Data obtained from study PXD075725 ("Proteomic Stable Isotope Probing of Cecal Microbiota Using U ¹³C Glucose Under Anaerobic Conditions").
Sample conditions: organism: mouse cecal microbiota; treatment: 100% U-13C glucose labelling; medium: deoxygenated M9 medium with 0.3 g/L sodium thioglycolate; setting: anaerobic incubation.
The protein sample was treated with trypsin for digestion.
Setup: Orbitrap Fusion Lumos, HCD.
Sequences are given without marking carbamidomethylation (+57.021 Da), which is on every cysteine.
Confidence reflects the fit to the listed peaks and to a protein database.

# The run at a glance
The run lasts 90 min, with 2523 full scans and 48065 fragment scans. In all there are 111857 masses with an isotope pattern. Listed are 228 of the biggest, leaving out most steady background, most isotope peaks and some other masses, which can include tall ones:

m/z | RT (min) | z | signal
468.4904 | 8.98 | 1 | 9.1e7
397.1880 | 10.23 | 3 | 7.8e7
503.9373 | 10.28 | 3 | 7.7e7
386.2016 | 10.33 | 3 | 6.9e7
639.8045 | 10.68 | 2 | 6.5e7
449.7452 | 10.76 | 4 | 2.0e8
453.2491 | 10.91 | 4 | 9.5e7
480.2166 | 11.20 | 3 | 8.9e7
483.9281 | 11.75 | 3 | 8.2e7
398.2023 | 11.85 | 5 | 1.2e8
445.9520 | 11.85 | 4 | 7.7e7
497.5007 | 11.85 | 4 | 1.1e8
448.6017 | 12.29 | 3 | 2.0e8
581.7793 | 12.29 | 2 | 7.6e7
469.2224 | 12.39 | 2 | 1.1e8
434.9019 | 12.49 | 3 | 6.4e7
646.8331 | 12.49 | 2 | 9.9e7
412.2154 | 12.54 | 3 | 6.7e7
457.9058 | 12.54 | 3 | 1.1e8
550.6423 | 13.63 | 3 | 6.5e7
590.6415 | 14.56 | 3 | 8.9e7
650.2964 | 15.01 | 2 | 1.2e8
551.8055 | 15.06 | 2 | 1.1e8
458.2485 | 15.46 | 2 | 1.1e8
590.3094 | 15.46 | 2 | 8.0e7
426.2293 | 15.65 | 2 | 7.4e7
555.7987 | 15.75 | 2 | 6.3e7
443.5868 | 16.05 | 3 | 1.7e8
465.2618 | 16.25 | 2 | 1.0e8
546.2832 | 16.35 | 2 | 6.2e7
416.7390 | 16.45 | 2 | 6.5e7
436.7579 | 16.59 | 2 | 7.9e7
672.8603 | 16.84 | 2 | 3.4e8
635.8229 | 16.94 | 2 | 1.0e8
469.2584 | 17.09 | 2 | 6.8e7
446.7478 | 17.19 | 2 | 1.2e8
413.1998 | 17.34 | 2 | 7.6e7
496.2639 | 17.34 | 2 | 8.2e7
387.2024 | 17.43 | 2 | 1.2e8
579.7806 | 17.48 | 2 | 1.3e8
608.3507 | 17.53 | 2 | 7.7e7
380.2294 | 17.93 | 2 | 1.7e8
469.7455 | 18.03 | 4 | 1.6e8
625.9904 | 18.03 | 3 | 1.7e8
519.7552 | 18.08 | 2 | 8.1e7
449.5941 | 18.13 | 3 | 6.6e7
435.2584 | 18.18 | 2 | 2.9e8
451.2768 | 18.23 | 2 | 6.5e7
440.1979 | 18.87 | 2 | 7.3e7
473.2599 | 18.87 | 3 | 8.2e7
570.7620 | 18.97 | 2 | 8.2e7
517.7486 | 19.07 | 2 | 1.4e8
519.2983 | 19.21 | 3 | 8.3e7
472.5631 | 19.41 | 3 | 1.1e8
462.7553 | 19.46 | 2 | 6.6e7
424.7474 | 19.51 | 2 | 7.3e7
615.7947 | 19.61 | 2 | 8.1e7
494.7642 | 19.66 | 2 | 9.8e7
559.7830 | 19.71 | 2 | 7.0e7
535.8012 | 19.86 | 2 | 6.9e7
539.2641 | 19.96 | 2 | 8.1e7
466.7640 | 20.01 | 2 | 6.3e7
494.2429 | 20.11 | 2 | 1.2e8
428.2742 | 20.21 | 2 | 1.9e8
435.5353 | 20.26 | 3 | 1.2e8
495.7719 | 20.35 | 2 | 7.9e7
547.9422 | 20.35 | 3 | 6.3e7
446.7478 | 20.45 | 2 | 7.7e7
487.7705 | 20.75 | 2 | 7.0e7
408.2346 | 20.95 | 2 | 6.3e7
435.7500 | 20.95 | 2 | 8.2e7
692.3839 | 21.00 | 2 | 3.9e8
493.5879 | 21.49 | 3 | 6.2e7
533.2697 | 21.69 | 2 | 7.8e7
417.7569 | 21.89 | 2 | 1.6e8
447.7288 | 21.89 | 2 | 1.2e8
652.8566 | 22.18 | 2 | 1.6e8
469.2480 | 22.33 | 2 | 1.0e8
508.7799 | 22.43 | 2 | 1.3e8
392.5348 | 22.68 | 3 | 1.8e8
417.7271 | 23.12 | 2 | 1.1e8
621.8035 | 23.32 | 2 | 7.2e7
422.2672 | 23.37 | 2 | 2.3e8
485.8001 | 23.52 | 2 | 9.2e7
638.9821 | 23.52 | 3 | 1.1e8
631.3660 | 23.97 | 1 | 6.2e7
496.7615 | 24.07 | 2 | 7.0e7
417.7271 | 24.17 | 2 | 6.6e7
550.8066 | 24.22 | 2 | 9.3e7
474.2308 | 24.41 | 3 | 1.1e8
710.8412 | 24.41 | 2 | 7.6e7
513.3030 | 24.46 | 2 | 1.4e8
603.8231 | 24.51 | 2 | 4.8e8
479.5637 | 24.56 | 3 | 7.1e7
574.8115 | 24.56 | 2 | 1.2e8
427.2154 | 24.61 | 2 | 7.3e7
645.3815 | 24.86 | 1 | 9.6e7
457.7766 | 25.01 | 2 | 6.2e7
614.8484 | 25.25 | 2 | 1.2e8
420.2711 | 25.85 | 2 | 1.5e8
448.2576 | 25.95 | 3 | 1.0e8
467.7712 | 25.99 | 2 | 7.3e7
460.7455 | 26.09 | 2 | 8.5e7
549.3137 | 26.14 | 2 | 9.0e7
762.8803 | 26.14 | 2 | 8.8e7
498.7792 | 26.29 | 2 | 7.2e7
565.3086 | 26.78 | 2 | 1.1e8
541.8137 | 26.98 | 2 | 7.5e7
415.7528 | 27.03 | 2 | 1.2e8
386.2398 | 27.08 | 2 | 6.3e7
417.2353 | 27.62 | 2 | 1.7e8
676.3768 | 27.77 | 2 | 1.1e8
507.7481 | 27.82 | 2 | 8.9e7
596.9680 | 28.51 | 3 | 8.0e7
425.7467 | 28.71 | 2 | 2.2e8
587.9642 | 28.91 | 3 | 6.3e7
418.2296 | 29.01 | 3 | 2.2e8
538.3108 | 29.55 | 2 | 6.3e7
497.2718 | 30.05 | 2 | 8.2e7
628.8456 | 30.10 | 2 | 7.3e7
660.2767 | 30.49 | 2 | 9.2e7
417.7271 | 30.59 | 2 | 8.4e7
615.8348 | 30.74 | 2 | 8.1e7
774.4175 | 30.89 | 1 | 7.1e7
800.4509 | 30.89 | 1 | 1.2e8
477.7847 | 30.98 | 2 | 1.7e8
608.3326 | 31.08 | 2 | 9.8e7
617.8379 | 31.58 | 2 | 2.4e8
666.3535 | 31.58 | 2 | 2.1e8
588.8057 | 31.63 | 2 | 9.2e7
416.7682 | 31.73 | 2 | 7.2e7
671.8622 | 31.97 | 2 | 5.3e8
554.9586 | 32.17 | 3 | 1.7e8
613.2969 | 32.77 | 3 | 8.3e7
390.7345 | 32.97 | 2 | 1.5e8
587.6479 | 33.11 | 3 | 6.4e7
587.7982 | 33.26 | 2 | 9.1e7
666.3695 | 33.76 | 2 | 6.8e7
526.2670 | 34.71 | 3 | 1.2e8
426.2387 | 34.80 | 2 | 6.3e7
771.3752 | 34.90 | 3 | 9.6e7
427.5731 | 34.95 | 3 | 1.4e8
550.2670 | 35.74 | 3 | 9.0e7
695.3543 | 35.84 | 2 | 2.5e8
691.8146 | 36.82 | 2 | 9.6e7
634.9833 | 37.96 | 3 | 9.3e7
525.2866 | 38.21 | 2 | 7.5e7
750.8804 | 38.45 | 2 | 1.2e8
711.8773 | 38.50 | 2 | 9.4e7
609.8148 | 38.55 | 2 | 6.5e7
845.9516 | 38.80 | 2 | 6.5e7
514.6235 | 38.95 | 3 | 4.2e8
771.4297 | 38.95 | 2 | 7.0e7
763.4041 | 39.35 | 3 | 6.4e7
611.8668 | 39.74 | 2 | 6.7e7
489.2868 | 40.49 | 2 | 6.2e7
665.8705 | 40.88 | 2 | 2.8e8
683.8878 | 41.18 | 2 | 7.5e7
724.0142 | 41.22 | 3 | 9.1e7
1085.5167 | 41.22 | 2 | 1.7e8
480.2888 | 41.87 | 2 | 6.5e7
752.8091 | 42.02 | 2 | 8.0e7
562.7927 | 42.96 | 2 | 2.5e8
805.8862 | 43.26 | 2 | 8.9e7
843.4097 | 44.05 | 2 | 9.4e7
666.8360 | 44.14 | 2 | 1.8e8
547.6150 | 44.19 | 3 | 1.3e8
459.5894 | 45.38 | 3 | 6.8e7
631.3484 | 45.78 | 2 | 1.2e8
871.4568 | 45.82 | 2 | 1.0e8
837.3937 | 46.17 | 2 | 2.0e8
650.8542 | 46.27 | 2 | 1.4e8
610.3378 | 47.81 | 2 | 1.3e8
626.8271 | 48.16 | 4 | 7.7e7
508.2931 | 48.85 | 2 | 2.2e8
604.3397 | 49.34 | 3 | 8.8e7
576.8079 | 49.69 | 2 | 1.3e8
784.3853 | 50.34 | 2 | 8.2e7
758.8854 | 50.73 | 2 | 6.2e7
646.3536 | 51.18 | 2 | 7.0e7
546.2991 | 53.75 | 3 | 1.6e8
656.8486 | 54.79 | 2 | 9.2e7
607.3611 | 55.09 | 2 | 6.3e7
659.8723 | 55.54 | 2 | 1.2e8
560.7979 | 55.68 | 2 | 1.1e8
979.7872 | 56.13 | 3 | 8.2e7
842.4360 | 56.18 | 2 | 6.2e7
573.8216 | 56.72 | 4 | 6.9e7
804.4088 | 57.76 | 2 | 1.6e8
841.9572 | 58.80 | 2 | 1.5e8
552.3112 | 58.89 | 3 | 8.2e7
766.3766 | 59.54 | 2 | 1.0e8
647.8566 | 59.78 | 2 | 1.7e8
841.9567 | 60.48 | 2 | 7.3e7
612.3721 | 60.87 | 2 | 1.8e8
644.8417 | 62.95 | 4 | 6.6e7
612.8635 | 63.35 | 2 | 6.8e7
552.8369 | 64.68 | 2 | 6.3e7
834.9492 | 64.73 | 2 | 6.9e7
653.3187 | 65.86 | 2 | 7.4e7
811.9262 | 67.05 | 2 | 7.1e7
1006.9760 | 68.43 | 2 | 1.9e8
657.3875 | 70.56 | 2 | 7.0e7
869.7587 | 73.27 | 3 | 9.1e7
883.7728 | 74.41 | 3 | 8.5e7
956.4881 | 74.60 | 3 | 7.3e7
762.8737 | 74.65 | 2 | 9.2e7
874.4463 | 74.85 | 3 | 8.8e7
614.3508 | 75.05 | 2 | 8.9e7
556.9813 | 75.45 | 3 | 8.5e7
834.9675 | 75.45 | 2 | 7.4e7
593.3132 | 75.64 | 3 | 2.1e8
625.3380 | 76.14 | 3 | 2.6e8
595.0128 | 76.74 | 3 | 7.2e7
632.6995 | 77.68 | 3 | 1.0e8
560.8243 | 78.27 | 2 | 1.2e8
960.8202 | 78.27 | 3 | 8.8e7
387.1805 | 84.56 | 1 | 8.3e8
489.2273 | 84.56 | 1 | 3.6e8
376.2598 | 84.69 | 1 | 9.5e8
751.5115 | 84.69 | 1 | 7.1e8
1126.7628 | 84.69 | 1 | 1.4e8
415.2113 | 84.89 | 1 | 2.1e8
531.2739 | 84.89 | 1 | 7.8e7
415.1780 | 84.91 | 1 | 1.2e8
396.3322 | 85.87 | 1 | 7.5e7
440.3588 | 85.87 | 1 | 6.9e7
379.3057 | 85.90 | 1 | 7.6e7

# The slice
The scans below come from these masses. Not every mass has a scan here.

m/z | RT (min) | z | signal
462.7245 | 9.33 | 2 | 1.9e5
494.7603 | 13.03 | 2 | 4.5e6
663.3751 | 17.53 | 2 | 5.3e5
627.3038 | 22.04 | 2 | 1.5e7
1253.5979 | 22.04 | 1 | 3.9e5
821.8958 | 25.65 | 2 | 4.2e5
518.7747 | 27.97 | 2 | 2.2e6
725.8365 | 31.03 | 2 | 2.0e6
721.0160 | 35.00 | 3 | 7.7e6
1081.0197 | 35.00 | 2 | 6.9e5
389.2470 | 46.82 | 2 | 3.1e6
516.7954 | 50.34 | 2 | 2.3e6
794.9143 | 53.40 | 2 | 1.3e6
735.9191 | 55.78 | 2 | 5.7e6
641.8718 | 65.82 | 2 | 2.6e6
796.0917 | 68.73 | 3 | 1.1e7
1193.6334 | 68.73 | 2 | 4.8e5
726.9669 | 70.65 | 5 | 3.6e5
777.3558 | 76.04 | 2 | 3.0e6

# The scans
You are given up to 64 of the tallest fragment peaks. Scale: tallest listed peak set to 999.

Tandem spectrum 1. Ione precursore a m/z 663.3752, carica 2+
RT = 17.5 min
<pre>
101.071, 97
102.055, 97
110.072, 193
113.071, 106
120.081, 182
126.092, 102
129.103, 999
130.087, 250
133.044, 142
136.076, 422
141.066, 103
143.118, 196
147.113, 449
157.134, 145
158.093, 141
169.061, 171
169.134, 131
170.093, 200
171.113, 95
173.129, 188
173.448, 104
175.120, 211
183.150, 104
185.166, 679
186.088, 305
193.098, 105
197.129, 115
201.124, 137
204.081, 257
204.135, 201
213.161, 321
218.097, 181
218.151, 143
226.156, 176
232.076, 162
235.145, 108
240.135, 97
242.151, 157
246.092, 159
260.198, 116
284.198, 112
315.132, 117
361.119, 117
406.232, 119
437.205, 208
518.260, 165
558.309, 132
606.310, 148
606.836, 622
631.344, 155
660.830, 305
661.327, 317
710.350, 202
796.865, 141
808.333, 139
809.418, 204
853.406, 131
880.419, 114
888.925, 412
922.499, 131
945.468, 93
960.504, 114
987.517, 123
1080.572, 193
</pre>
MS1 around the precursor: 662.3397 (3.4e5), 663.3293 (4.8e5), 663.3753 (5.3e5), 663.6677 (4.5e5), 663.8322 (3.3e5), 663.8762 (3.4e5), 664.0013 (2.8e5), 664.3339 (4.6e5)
Proposed sequence: IPKENILGQQ(+0.98)GK
Match probability: 35%
Other possibilities: IPKENLLGQQ(+0.98)GK, probability 35%; IPKENILGQ(+0.98)QGK, probability 25%
Fragment annotation for the first candidate: Q immonium = 101.071; E immonium = 102.055; y1-H2O = 129.103; y1-NH3 = 130.087; y1 = 147.113; a2 = 183.150; y2 = 204.135; y5 = 518.260; y10++ = 558.309; y11++ = 606.836; y6 = 631.344; y9 = 987.517

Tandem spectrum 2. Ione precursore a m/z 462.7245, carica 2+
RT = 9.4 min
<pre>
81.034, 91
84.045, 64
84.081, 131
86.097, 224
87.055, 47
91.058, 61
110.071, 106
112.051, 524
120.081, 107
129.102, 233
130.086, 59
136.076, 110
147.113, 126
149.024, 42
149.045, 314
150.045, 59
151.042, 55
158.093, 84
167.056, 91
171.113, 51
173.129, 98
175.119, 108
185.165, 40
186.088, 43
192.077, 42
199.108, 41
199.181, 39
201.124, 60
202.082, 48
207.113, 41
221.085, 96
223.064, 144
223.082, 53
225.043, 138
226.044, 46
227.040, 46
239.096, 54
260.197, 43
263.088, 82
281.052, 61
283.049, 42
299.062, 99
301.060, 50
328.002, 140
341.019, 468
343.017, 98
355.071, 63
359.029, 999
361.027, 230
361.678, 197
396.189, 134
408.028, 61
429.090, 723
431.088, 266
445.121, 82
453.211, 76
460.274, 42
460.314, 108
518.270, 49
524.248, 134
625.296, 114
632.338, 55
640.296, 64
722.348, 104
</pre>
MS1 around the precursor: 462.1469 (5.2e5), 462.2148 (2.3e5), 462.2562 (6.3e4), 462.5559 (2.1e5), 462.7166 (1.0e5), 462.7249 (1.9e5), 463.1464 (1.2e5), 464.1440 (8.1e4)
Proposed sequence: NAVSEYNK
Match probability: 35%
Other possibilities: none close
Fragment annotation: E-H2O immonium = 84.045; K-NH3 immonium = 84.081; a1 = 87.055; y1-H2O = 129.102; y1-NH3 = 130.086; Y immonium = 136.076; y1 = 147.113; a2 = 158.093; b2 = 186.088; y6-NH3++ = 361.678; y5 = 640.296; y6-NH3 = 722.348
Further peaks fit a co-eluting peptide: GGSPTAYDR (2+, m/z 462.21): y1 = 175.119; b3 = 202.082; y3 = 453.211; y4 = 524.248; y5 = 625.296

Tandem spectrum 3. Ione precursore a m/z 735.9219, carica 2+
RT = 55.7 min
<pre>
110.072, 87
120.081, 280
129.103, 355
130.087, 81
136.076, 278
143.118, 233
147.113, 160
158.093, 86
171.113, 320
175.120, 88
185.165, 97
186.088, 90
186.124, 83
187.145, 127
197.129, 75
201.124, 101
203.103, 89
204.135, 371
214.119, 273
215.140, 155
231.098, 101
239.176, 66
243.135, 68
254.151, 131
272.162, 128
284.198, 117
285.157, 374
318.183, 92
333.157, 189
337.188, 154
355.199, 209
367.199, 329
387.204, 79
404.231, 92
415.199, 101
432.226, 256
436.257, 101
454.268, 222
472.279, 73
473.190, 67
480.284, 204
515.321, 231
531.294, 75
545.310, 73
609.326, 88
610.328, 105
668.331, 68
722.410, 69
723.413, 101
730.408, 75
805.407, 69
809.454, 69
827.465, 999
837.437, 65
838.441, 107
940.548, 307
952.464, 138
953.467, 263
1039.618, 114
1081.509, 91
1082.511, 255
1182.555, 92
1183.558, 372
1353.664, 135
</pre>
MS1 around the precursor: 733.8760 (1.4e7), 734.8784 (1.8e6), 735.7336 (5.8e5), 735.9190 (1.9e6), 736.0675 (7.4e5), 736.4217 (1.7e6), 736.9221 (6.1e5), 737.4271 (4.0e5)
Proposed sequence: VNAFVLPGGTPLSAK
Match probability: 98%
Other possibilities: none close
Fragment annotation: F immonium = 120.081; y1-H2O = 129.103; y1-NH3 = 130.087; y1 = 147.113; a2 = 186.124; y2-NH3 = 201.124; b2 = 214.119; int(LSA-H2O) = 254.151; int(LSA) = 272.162; b3 = 285.157; int(AFV) = 318.183; int(NAF) = 333.157; a4 = 404.231; b4-NH3 = 415.199; b4 = 432.226; y5 = 515.321; b5 = 531.294; y8 = 730.408; y9-H2O = 809.454; y9 = 827.465; b9-NH3 = 838.441; y10 = 940.548; y11 = 1039.618

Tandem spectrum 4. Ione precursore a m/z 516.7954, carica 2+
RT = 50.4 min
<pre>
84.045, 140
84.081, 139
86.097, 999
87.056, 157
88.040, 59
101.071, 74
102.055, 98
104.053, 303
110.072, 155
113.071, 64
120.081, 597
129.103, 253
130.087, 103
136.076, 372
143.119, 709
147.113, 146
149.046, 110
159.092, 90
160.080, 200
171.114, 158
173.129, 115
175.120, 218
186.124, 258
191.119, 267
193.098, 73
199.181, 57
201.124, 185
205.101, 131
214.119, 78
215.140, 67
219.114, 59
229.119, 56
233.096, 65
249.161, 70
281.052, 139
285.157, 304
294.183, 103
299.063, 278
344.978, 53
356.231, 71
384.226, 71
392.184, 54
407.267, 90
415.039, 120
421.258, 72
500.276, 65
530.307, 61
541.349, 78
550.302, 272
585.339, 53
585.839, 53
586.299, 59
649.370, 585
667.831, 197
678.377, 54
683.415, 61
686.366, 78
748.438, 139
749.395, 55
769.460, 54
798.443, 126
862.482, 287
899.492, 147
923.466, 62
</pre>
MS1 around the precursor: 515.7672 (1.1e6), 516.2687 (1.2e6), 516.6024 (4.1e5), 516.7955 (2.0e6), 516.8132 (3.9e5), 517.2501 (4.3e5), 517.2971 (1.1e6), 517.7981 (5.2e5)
Proposed sequence: GINVVEVFR
Match probability: 99%
Other possibilities: none close
Fragment annotation: E-H2O immonium = 84.045; L/I immonium = 86.097; N immonium = 87.056; E immonium = 102.055; F immonium = 120.081; a2 = 143.119; b2 = 171.114; y1 = 175.120; int(NV-CO) = 186.124; int(VE-CO) = 201.124; int(NV) = 214.119; int(VE) = 229.119; b3 = 285.157; a4 = 356.231; b4 = 384.226; y3 = 421.258; y4 = 550.302; y5 = 649.370; y6 = 748.438; y7 = 862.482

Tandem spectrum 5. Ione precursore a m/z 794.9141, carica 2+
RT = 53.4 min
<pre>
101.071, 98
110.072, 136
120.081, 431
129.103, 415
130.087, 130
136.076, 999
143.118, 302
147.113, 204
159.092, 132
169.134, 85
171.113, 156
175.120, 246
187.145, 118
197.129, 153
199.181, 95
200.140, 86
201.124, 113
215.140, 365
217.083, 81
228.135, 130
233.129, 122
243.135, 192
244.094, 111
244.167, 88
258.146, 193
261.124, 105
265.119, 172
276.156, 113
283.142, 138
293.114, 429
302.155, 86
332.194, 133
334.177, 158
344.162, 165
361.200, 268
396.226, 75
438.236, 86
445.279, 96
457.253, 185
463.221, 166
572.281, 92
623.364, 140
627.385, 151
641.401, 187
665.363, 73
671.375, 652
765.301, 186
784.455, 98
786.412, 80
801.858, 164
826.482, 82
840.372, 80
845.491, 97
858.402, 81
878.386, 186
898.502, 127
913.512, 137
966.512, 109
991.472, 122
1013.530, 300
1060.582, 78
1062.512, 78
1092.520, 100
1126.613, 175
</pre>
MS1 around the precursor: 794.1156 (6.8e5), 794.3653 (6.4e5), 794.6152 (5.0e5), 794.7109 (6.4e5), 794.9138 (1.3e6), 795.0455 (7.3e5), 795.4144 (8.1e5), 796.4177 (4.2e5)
Proposed sequence: AVYEIDNLPNAIEK
Match probability: 75%
Other possibilities: AVYEIDNLPNALEK, probability 20%
Mass alone cannot separate the I and L versions.
Fragment annotation for the first candidate: y1-H2O = 129.103; y1-NH3 = 130.087; Y immonium = 136.076; a2 = 143.118; y1 = 147.113; b2 = 171.113; y2-H2O = 258.146; y2 = 276.156; int(PNA) = 283.142; b3 = 334.177; int(LPNA) = 396.226; b4 = 463.221; y6 = 671.375; y7 = 784.455; y8 = 898.502; y9 = 1013.530; y10 = 1126.613

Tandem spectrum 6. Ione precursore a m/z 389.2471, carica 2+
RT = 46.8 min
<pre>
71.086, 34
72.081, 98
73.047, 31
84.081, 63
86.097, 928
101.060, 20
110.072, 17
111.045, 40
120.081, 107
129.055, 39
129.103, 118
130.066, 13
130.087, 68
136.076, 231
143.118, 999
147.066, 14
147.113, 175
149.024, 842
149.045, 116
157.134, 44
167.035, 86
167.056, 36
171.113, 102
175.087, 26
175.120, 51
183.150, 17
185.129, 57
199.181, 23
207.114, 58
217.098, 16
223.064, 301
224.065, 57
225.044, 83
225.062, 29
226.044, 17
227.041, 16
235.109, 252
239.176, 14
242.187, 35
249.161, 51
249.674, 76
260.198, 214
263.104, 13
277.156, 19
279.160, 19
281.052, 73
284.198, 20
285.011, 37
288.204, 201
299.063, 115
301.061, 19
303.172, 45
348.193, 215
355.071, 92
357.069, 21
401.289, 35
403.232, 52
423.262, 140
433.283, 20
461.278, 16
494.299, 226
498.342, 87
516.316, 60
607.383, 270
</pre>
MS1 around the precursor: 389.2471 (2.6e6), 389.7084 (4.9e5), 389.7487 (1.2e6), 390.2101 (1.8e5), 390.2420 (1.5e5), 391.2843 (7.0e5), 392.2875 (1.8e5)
Proposed sequence: LGLYAIK
Match probability: 40%
Other possibilities: none close
Fragment annotation: K-NH3 immonium = 84.081; L/I immonium = 86.097; y1-H2O = 129.103; y1-NH3 = 130.087; Y immonium = 136.076; a2 = 143.118; y1 = 147.113; int(AI-CO) = 157.134; b2 = 171.113; int(AI) = 185.129; int(YA-CO) = 207.114; int(YA) = 235.109; y2-H2O = 242.187; int(LY-CO) = 249.161; y2 = 260.198; int(LY) = 277.156; b3 = 284.198; int(LYA) = 348.193; int(LYAI) = 461.278; y4 = 494.299; y5 = 607.383

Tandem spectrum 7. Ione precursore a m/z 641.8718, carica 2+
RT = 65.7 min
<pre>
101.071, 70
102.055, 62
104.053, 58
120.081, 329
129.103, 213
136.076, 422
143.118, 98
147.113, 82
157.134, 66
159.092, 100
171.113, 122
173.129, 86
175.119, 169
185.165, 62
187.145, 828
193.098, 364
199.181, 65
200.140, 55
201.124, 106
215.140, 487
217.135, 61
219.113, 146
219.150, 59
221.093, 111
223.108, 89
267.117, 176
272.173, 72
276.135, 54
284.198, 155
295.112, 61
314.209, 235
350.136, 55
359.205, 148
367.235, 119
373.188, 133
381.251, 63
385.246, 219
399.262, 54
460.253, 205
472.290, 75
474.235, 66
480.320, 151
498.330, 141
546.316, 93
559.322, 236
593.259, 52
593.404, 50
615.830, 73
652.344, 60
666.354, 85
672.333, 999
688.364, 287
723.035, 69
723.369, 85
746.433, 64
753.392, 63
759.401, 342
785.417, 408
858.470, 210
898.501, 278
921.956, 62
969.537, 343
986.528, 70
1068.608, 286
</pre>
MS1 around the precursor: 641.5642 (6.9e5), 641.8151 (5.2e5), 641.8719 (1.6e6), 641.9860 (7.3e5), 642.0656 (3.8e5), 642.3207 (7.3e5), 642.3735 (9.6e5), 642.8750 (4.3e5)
Proposed sequence: TIVALLPDLGDR
Match probability: 75%
Other possibilities: none close
Fragment annotation: int(VA-CO) = 143.118; int(VA) = 171.113; y1 = 175.119; a2 = 187.145; b2 = 215.140; int(IVA) = 284.198; b3 = 314.209; b4-H2O = 367.235; b4 = 385.246; y4 = 460.253; b5-H2O = 480.320; b5 = 498.330; b6-H2O = 593.404; y6 = 672.333; y7 = 785.417; y8 = 898.501; y9 = 969.537; y10 = 1068.608

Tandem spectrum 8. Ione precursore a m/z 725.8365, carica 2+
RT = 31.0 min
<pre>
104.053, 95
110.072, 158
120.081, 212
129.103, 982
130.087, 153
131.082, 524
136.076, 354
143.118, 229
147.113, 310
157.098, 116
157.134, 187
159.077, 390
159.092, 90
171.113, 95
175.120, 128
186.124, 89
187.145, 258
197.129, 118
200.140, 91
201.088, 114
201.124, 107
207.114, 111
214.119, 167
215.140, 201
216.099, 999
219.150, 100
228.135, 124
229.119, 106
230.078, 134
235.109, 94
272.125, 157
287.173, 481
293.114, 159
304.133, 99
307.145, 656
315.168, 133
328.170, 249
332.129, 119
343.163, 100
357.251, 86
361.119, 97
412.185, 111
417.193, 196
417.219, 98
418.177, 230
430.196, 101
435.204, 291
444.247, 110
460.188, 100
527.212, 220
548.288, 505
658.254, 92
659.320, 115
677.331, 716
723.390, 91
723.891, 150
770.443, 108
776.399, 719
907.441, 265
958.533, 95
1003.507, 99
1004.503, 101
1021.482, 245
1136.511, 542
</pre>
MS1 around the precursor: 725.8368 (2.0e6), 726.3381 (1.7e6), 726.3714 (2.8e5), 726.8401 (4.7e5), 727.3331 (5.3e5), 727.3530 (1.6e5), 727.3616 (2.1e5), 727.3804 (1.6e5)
Proposed sequence: SAGVDNMVELQCK
Match probability: 99%
Other possibilities: none close
Fragment annotation: M immonium = 104.053; y1-H2O = 129.103; y1-NH3 = 130.087; a2 = 131.082; y1 = 147.113; int(GV) = 157.098; b2 = 159.077; int(VE-CO) = 201.124; b3 = 216.099; int(AGV) = 228.135; int(VE) = 229.119; int(DN) = 230.078; int(GVD) = 272.125; a4 = 287.173; y2 = 307.145; b4 = 315.168; int(AGVD) = 343.163; int(DNM) = 361.119; b5-H2O = 412.185; y3-H2O = 417.193; y3-NH3 = 418.177; b5 = 430.196; y3 = 435.204; int(VDNM) = 460.188; b6-NH3 = 527.212; y4 = 548.288; b7-NH3 = 658.254; y5-H2O = 659.320; y5 = 677.331; y6 = 776.399; y7 = 907.441; y8 = 1021.482; y9 = 1136.511

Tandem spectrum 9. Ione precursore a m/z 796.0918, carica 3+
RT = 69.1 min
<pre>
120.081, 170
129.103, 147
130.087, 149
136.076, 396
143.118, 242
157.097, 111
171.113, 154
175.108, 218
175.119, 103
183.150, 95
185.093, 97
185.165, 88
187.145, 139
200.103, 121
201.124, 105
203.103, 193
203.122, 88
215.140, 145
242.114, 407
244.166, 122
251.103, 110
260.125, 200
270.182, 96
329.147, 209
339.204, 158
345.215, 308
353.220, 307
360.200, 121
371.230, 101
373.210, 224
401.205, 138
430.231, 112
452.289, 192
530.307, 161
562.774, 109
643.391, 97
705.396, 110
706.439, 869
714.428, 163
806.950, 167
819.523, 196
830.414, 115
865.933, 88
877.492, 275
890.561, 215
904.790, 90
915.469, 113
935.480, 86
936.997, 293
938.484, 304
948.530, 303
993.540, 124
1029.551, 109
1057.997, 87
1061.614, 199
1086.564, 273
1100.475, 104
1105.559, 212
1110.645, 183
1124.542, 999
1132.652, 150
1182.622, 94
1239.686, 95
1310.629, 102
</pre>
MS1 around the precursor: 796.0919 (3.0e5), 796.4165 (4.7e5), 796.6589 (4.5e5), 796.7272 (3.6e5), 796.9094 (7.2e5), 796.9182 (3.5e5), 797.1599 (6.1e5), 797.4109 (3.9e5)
Proposed sequence: LTDAIGDRVQLVGDDLFVTNPK
Match probability: 90%
Other possibilities: none close
Fragment annotation: F immonium = 120.081; y1-H2O = 129.103; y1-NH3 = 130.087; a2 = 187.145; b2 = 215.140; y2 = 244.166; b4 = 401.205; y6 = 705.396; y17++ = 936.997; y18++ = 993.540; y20++ = 1086.564; y10 = 1105.559
Further peaks fit a co-eluting peptide: TTGIVMDSGDGVTHTVPIYEGYALPHAILR (4+, m/z 796.66): y1 = 175.119; b2 = 203.103; b3 = 260.125; b4 = 373.210; y6 = 706.439; y7 = 819.523; y8 = 890.561; y10 = 1110.645; y11 = 1239.686

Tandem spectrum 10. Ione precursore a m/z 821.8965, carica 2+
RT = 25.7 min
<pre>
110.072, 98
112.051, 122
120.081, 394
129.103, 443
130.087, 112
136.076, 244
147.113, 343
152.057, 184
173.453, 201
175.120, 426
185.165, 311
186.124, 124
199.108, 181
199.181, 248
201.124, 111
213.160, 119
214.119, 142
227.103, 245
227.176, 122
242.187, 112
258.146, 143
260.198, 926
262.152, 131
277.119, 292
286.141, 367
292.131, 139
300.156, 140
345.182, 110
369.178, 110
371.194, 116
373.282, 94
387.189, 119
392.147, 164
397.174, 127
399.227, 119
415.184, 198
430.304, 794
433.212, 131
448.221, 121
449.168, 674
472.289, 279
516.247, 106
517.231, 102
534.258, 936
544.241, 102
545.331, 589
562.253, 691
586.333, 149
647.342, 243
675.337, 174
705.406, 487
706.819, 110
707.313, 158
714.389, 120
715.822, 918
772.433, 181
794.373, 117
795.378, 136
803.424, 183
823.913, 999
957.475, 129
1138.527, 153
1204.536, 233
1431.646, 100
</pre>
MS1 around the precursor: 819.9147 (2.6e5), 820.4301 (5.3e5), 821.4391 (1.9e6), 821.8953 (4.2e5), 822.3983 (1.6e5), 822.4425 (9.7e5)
Proposed sequence: LVPESCNEQNPLSR
Match probability: 99%
Other possibilities: none close
Fragment annotation: y1 = 175.120; a2 = 185.165; b2 = 213.160; y2 = 262.152; y4 = 472.289; y5 = 586.333; y12-H2O++ = 706.819; y12-NH3++ = 707.313; y6 = 714.389; y12++ = 715.822; y8 = 957.475; y10 = 1204.536

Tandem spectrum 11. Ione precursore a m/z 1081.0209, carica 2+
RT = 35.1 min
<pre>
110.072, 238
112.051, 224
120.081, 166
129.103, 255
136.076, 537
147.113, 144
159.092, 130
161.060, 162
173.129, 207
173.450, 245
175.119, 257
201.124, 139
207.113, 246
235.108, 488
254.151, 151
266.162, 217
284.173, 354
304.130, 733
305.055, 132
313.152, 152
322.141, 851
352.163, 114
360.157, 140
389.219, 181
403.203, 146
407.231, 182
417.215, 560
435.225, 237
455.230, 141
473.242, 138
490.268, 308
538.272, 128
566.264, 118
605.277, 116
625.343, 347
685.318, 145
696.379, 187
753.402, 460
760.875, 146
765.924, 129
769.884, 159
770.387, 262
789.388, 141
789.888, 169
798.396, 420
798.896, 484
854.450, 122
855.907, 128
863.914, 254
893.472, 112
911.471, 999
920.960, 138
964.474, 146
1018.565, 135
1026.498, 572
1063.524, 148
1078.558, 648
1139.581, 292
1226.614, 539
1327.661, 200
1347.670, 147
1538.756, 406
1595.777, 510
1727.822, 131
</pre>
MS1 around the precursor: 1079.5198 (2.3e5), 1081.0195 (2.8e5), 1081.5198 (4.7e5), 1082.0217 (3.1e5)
Proposed sequence: YASLMGPNTSLDGTGAGGNIHK
Match probability: 99%
Other possibilities: none close
Fragment annotation: H immonium = 110.072; y1-H2O = 129.103; Y immonium = 136.076; y1 = 147.113; int(SL-CO) = 173.129; int(SL) = 201.124; a2 = 207.113; b2 = 235.108; y2-H2O = 266.162; y2 = 284.173; b3-H2O = 304.130; int(PNT) = 313.152; b3 = 322.141; int(ASLM) = 403.203; a4 = 407.231; b4-H2O = 417.215; b4 = 435.225; a5 = 538.272; b5 = 566.264; b6-H2O = 605.277; y6 = 625.343; y7 = 696.379; y8 = 753.402; y16-H2O++ = 760.875; y16++ = 769.884; y16++ isotope = 770.387; y17-H2O++ = 789.388; y17-NH3++ = 789.888; y17++ = 798.396; y17++ isotope = 798.896; y9 = 854.450; y18++ = 863.914; y10 = 911.471; y11 = 1026.498; y12 = 1139.581; y13 = 1226.614; y14 = 1327.661; y16 = 1538.756; y17 = 1595.777

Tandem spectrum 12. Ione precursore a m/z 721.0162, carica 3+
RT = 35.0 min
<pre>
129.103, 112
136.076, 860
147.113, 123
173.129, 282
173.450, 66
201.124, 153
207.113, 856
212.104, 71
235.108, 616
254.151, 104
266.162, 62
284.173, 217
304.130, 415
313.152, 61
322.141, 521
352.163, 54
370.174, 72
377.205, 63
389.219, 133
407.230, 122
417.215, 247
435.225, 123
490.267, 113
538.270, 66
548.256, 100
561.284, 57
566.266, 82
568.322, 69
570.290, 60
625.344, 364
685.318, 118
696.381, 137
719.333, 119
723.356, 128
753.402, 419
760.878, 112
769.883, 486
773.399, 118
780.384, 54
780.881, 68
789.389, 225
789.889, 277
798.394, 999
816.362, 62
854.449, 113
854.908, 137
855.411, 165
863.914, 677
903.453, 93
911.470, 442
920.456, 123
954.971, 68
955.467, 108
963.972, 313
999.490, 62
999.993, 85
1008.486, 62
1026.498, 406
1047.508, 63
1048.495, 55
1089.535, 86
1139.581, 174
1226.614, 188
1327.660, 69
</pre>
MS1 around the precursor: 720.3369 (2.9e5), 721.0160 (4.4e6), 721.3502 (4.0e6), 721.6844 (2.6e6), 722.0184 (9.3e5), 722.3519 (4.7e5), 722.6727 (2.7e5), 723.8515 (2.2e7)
Same neutral mass as scan 11, at another charge and at about the same time. The peaks in common include that scan's y10, y11, y12, y13, y14, y16++, y17++ and y18++.
Proposed sequence: YASLMGPNTSLDGTGAGGNIHK
Match probability: 99%
Other possibilities: none close
Fragment annotation: y1-H2O = 129.103; Y immonium = 136.076; y1 = 147.113; int(SL-CO) = 173.129; int(SL) = 201.124; a2 = 207.113; int(PN) = 212.104; b2 = 235.108; y2-H2O = 266.162; y2 = 284.173; b3-H2O = 304.130; int(PNT) = 313.152; b3 = 322.141; int(GPNT) = 370.174; y8++ = 377.205; a4 = 407.230; b4-H2O = 417.215; b4 = 435.225; a5 = 538.270; b5-H2O = 548.256; y12-H2O++ = 561.284; b5 = 566.266; y5 = 568.322; y12++ = 570.290; y6 = 625.344; y7 = 696.381; y8 = 753.402; y16-H2O++ = 760.878; y16++ = 769.883; y17-H2O++ = 789.389; y17-H2O++ isotope = 789.889; y17++ = 798.394; y9 = 854.449; y18-H2O++ = 854.908; y18-H2O++ isotope = 855.411; y18++ = 863.914; y10 = 911.470; y19++ = 920.456; y20-H2O++ = 954.971; y20-NH3++ = 955.467; y20++ = 963.972; y21++ = 999.490; y21++ isotope = 999.993; y11-H2O = 1008.486; y11 = 1026.498; y12 = 1139.581; y13 = 1226.614; y14 = 1327.660

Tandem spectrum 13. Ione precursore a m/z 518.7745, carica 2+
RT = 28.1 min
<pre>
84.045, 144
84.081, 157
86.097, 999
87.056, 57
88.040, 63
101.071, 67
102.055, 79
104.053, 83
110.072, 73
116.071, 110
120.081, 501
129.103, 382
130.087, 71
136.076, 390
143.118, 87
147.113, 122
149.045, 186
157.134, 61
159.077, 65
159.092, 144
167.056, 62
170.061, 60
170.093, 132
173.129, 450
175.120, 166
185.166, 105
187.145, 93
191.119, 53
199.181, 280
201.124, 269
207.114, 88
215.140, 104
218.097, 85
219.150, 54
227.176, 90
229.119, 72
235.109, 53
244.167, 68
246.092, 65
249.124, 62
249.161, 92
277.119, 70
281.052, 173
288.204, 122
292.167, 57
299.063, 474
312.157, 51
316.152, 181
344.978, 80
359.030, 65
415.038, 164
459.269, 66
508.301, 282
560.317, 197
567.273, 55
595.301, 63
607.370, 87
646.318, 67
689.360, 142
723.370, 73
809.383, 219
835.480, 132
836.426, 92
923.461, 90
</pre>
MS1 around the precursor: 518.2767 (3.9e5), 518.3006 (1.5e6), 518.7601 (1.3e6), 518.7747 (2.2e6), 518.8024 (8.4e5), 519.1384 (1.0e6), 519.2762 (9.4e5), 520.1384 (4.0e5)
Proposed sequence: LSFETAVNR
Match probability: 99%
Other possibilities: none close
Fragment annotation: E-H2O immonium = 84.045; L/I immonium = 86.097; N immonium = 87.056; E immonium = 102.055; F immonium = 120.081; a2 = 173.129; y1 = 175.120; b2 = 201.124; y4 = 459.269; y5 = 560.317; y6 = 689.360; y7 = 836.426; y8 = 923.461

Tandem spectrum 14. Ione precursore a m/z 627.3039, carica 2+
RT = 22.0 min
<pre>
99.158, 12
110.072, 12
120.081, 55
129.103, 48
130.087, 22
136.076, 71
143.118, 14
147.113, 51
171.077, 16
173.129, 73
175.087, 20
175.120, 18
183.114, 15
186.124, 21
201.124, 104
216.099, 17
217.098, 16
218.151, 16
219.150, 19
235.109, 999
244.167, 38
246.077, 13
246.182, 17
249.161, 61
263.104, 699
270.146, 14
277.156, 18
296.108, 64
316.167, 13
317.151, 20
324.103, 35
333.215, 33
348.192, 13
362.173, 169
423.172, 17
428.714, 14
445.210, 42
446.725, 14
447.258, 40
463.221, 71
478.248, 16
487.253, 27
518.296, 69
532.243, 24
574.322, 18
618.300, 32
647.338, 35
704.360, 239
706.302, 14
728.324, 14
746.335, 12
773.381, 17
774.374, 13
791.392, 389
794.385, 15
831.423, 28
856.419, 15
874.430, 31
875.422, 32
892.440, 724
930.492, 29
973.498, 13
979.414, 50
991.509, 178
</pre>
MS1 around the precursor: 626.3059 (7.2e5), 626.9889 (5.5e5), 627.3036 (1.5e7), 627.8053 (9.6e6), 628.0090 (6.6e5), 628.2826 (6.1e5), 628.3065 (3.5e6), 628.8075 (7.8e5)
Proposed sequence: DFVTSGEANSVK
Match probability: 99%
Other possibilities: none close
Fragment annotation: F immonium = 120.081; y1-H2O = 129.103; y1-NH3 = 130.087; y1 = 147.113; int(VT-CO) = 173.129; int(VT-H2O) = 183.114; int(VT) = 201.124; a2 = 235.109; y2 = 246.182; b2 = 263.104; y3 = 333.215; int(FVT) = 348.192; b3 = 362.173; b4-H2O = 445.210; y9++ = 446.725; y4 = 447.258; b4 = 463.221; y10-H2O++ = 487.253; y5 = 518.296; b5-H2O = 532.243; p-H2O++ = 618.300; y6 = 647.338; y7 = 704.360; y8-H2O = 773.381; y8 = 791.392; y9-H2O = 874.430; y9-NH3 = 875.422; y9 = 892.440; y10-H2O = 973.498; y10 = 991.509

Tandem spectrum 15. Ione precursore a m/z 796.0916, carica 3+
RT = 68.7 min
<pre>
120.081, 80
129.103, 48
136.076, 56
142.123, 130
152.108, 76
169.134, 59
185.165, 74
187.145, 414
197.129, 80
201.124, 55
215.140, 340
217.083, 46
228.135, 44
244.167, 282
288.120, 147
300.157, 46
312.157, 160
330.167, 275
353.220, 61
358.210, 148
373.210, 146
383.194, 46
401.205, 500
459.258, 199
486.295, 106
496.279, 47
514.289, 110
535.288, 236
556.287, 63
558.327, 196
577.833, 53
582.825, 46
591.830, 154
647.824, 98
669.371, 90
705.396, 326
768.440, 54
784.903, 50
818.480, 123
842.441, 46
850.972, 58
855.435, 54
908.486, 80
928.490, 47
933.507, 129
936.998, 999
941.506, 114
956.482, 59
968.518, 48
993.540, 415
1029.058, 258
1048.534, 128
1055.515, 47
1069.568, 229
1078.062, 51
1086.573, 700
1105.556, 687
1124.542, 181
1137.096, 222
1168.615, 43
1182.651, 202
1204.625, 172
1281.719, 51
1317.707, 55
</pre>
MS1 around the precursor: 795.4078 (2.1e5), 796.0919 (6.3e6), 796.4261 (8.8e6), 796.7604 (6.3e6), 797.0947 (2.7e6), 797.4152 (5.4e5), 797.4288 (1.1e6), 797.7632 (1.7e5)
Same precursor as scan 9 and at about the same time. Shared peaks include that scan's b2, b4, y2, y6, y10, y17++, y18++ and y20++.
Proposed sequence: LTDAIGDRVQLVGDDLFVTNPK
Match probability: 99%
Other possibilities: none close
Fragment annotation: F immonium = 120.081; y1-H2O = 129.103; a2 = 187.145; b2-H2O = 197.129; int(VT) = 201.124; b2 = 215.140; int(TD) = 217.083; int(VQ) = 228.135; y2 = 244.167; int(TDA) = 288.120; int(DAI) = 300.157; b3-H2O = 312.157; b3 = 330.167; y3 = 358.210; a4 = 373.210; b4-H2O = 383.194; b4 = 401.205; y4 = 459.258; a5 = 486.295; b5-H2O = 496.279; b5 = 514.289; b10++ = 535.288; y5 = 558.327; b11-H2O++ = 582.825; b11++ = 591.830; y6 = 705.396; b15++ = 784.903; y7 = 818.480; b8 = 842.441; y15++ = 850.972; y16++ = 908.486; y17-NH3++ = 928.490; y8 = 933.507; y17++ = 936.998; b9 = 941.506; y18++ = 993.540; y19++ = 1029.058; y9 = 1048.534; b10 = 1069.568; y20-NH3++ = 1078.062; y20++ = 1086.573; y10 = 1105.556; y21++ = 1137.096; b11 = 1182.651; y11 = 1204.625; b12 = 1281.719; y12 = 1317.707

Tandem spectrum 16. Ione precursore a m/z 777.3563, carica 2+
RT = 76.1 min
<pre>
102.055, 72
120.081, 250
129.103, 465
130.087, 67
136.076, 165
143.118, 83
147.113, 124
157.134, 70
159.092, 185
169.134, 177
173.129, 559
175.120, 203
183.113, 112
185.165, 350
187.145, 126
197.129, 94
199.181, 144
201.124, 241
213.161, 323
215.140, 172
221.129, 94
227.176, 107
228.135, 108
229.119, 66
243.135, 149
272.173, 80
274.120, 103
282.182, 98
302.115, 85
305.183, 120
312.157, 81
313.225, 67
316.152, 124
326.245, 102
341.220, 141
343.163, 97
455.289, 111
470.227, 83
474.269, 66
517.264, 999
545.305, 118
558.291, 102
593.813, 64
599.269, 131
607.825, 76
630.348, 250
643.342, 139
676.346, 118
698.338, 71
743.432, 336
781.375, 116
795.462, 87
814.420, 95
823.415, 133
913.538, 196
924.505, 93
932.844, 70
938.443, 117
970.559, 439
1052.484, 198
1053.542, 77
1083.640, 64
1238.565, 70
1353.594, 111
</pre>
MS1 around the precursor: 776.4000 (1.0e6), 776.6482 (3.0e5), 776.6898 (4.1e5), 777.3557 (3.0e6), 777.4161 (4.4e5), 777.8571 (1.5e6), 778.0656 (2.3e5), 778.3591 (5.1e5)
Proposed sequence: TVDWNDFMAAIDR
Match probability: 99%
Other possibilities: none close
Fragment annotation: F immonium = 120.081; W immonium = 159.092; a2 = 173.129; y1 = 175.120; b2-H2O = 183.113; b2 = 201.124; b3 = 316.152; y4 = 474.269; y5 = 545.305; y6 = 676.346; y7 = 823.415; y8 = 938.443; y9 = 1052.484; y10 = 1238.565; y11 = 1353.594

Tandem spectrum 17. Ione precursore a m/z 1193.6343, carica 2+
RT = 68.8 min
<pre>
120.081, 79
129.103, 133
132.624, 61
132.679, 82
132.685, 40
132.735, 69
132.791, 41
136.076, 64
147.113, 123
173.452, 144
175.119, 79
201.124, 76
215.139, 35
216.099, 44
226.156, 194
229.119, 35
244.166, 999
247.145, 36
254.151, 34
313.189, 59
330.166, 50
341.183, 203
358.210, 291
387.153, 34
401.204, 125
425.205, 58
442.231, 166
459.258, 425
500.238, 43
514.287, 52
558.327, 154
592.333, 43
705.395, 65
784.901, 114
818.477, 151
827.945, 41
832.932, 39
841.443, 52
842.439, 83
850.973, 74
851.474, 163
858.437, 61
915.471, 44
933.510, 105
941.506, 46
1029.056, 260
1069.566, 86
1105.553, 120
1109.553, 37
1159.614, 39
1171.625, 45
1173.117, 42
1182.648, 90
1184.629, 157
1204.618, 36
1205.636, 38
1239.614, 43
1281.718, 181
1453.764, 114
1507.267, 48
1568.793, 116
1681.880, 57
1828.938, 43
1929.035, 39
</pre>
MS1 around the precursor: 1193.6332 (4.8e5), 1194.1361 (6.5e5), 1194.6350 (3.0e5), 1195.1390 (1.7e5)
The same neutral mass as scan 9, at another charge and at about the same time. Recurring here: scan 9's b2, b4, y2, y6 and y10.
Proposed sequence: LTDAIGDRVQLVGDDLFVTNPK
Match probability: 99%
Other possibilities: none close
Fragment annotation: F immonium = 120.081; y1-H2O = 129.103; y1 = 147.113; int(VT) = 201.124; b2 = 215.139; int(TN) = 216.099; y2-H2O = 226.156; int(DL) = 229.119; y2 = 244.166; int(FV) = 247.145; b3 = 330.166; y3-NH3 = 341.183; y3 = 358.210; int(VGDD) = 387.153; b4 = 401.204; y4-NH3 = 442.231; y4 = 459.258; b5 = 514.287; y5 = 558.327; y6 = 705.395; b15++ = 784.901; y7 = 818.477; b16-NH3++ = 832.932; b16++ = 841.443; b8 = 842.439; y15++ = 850.973; y8 = 933.510; b9 = 941.506; y19++ = 1029.056; b10 = 1069.566; y10 = 1105.553; b11 = 1182.648; p-H2O++ = 1184.629; y11 = 1204.618; b12 = 1281.718; b14 = 1453.764; b15 = 1568.793; b16 = 1681.880; b17 = 1828.938

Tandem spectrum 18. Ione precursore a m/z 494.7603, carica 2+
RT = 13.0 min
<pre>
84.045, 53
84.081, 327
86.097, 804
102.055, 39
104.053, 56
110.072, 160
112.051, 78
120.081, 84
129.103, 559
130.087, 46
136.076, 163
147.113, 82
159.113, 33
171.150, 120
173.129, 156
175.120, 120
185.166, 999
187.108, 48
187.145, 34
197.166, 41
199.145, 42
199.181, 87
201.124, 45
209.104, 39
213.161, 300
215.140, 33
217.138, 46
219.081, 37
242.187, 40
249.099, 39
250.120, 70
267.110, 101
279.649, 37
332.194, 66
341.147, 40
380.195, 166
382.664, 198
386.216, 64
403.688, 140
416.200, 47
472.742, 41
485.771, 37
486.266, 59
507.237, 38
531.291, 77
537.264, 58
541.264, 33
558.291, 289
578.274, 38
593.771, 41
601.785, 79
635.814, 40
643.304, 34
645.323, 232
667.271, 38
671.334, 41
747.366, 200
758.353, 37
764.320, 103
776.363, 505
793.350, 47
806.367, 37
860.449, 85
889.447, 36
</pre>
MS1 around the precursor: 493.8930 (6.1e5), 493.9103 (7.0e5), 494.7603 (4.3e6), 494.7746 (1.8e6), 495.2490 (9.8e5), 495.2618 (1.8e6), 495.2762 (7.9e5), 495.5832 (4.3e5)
Proposed sequence: VIMSPENAK
Match probability: 99%
Other possibilities: none close
Fragment annotation: E-H2O immonium = 84.045; K-NH3 immonium = 84.081; L/I immonium = 86.097; E immonium = 102.055; M immonium = 104.053; y1-H2O = 129.103; y1-NH3 = 130.087; y1 = 147.113; a2 = 185.166; y2-NH3 = 201.124; b2 = 213.161; int(MS) = 219.081; y5++ = 279.649; y3 = 332.194; int(PEN) = 341.147; y5-NH3 = 541.264; y5 = 558.291; y6 = 645.323; y7-H2O = 758.353; y7 = 776.363; y8 = 889.447

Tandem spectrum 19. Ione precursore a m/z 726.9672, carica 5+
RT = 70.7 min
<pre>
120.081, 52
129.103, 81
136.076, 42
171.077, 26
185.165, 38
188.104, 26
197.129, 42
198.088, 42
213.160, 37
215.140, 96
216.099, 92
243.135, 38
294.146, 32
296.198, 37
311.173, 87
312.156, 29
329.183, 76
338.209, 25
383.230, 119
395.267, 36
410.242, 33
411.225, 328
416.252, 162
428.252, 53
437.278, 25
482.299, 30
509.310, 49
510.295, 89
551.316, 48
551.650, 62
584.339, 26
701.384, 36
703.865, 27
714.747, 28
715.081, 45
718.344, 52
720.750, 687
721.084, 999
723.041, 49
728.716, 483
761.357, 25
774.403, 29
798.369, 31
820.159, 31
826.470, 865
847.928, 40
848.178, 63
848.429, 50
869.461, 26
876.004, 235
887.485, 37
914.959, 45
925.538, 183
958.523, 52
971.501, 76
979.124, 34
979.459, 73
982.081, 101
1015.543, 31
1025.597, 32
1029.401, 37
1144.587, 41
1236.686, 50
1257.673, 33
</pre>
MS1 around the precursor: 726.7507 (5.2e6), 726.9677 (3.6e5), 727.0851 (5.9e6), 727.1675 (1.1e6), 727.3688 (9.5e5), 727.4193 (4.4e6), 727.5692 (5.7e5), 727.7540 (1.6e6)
Proposed sequence: EIIVLKPAELDQEFFDNAVGKDKAHNEEEFR
Match probability: 40%
Other possibilities: none close
Fragment annotation: F immonium = 120.081; a2 = 215.140; b2 = 243.135; b3-H2O = 338.209; b4-H2O = 437.278; y18+++ = 718.344; y19+++ = 761.357; y25+++ = 979.124; y25+++ isotope = 979.459

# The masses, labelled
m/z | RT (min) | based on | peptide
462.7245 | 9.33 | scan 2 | NAVSEYNK (only a guess)
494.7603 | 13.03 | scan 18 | VIMSPENAK
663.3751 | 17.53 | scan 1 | IPKENILGQQ(+0.98)GK (site uncertain)
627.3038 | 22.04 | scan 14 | DFVTSGEANSVK
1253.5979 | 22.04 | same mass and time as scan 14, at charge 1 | DFVTSGEANSVK
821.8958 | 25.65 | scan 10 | LVPESCNEQNPLSR
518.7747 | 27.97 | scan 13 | LSFETAVNR
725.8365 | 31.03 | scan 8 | SAGVDNMVELQCK
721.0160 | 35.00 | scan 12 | YASLMGPNTSLDGTGAGGNIHK
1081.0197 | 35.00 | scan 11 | YASLMGPNTSLDGTGAGGNIHK
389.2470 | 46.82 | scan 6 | LGLYAIK (only a guess)
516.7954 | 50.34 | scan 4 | GINVVEVFR
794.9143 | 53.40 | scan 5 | AVYEIDNLPNAIEK (I or L uncertain)
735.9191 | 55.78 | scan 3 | VNAFVLPGGTPLSAK
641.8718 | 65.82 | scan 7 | TIVALLPDLGDR (uncertain)
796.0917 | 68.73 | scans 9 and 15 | LTDAIGDRVQLVGDDLFVTNPK
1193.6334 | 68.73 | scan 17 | LTDAIGDRVQLVGDDLFVTNPK
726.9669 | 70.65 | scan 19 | EIIVLKPAELDQEFFDNAVGKDKAHNEEEFR (only a guess)
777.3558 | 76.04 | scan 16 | TVDWNDFMAAIDR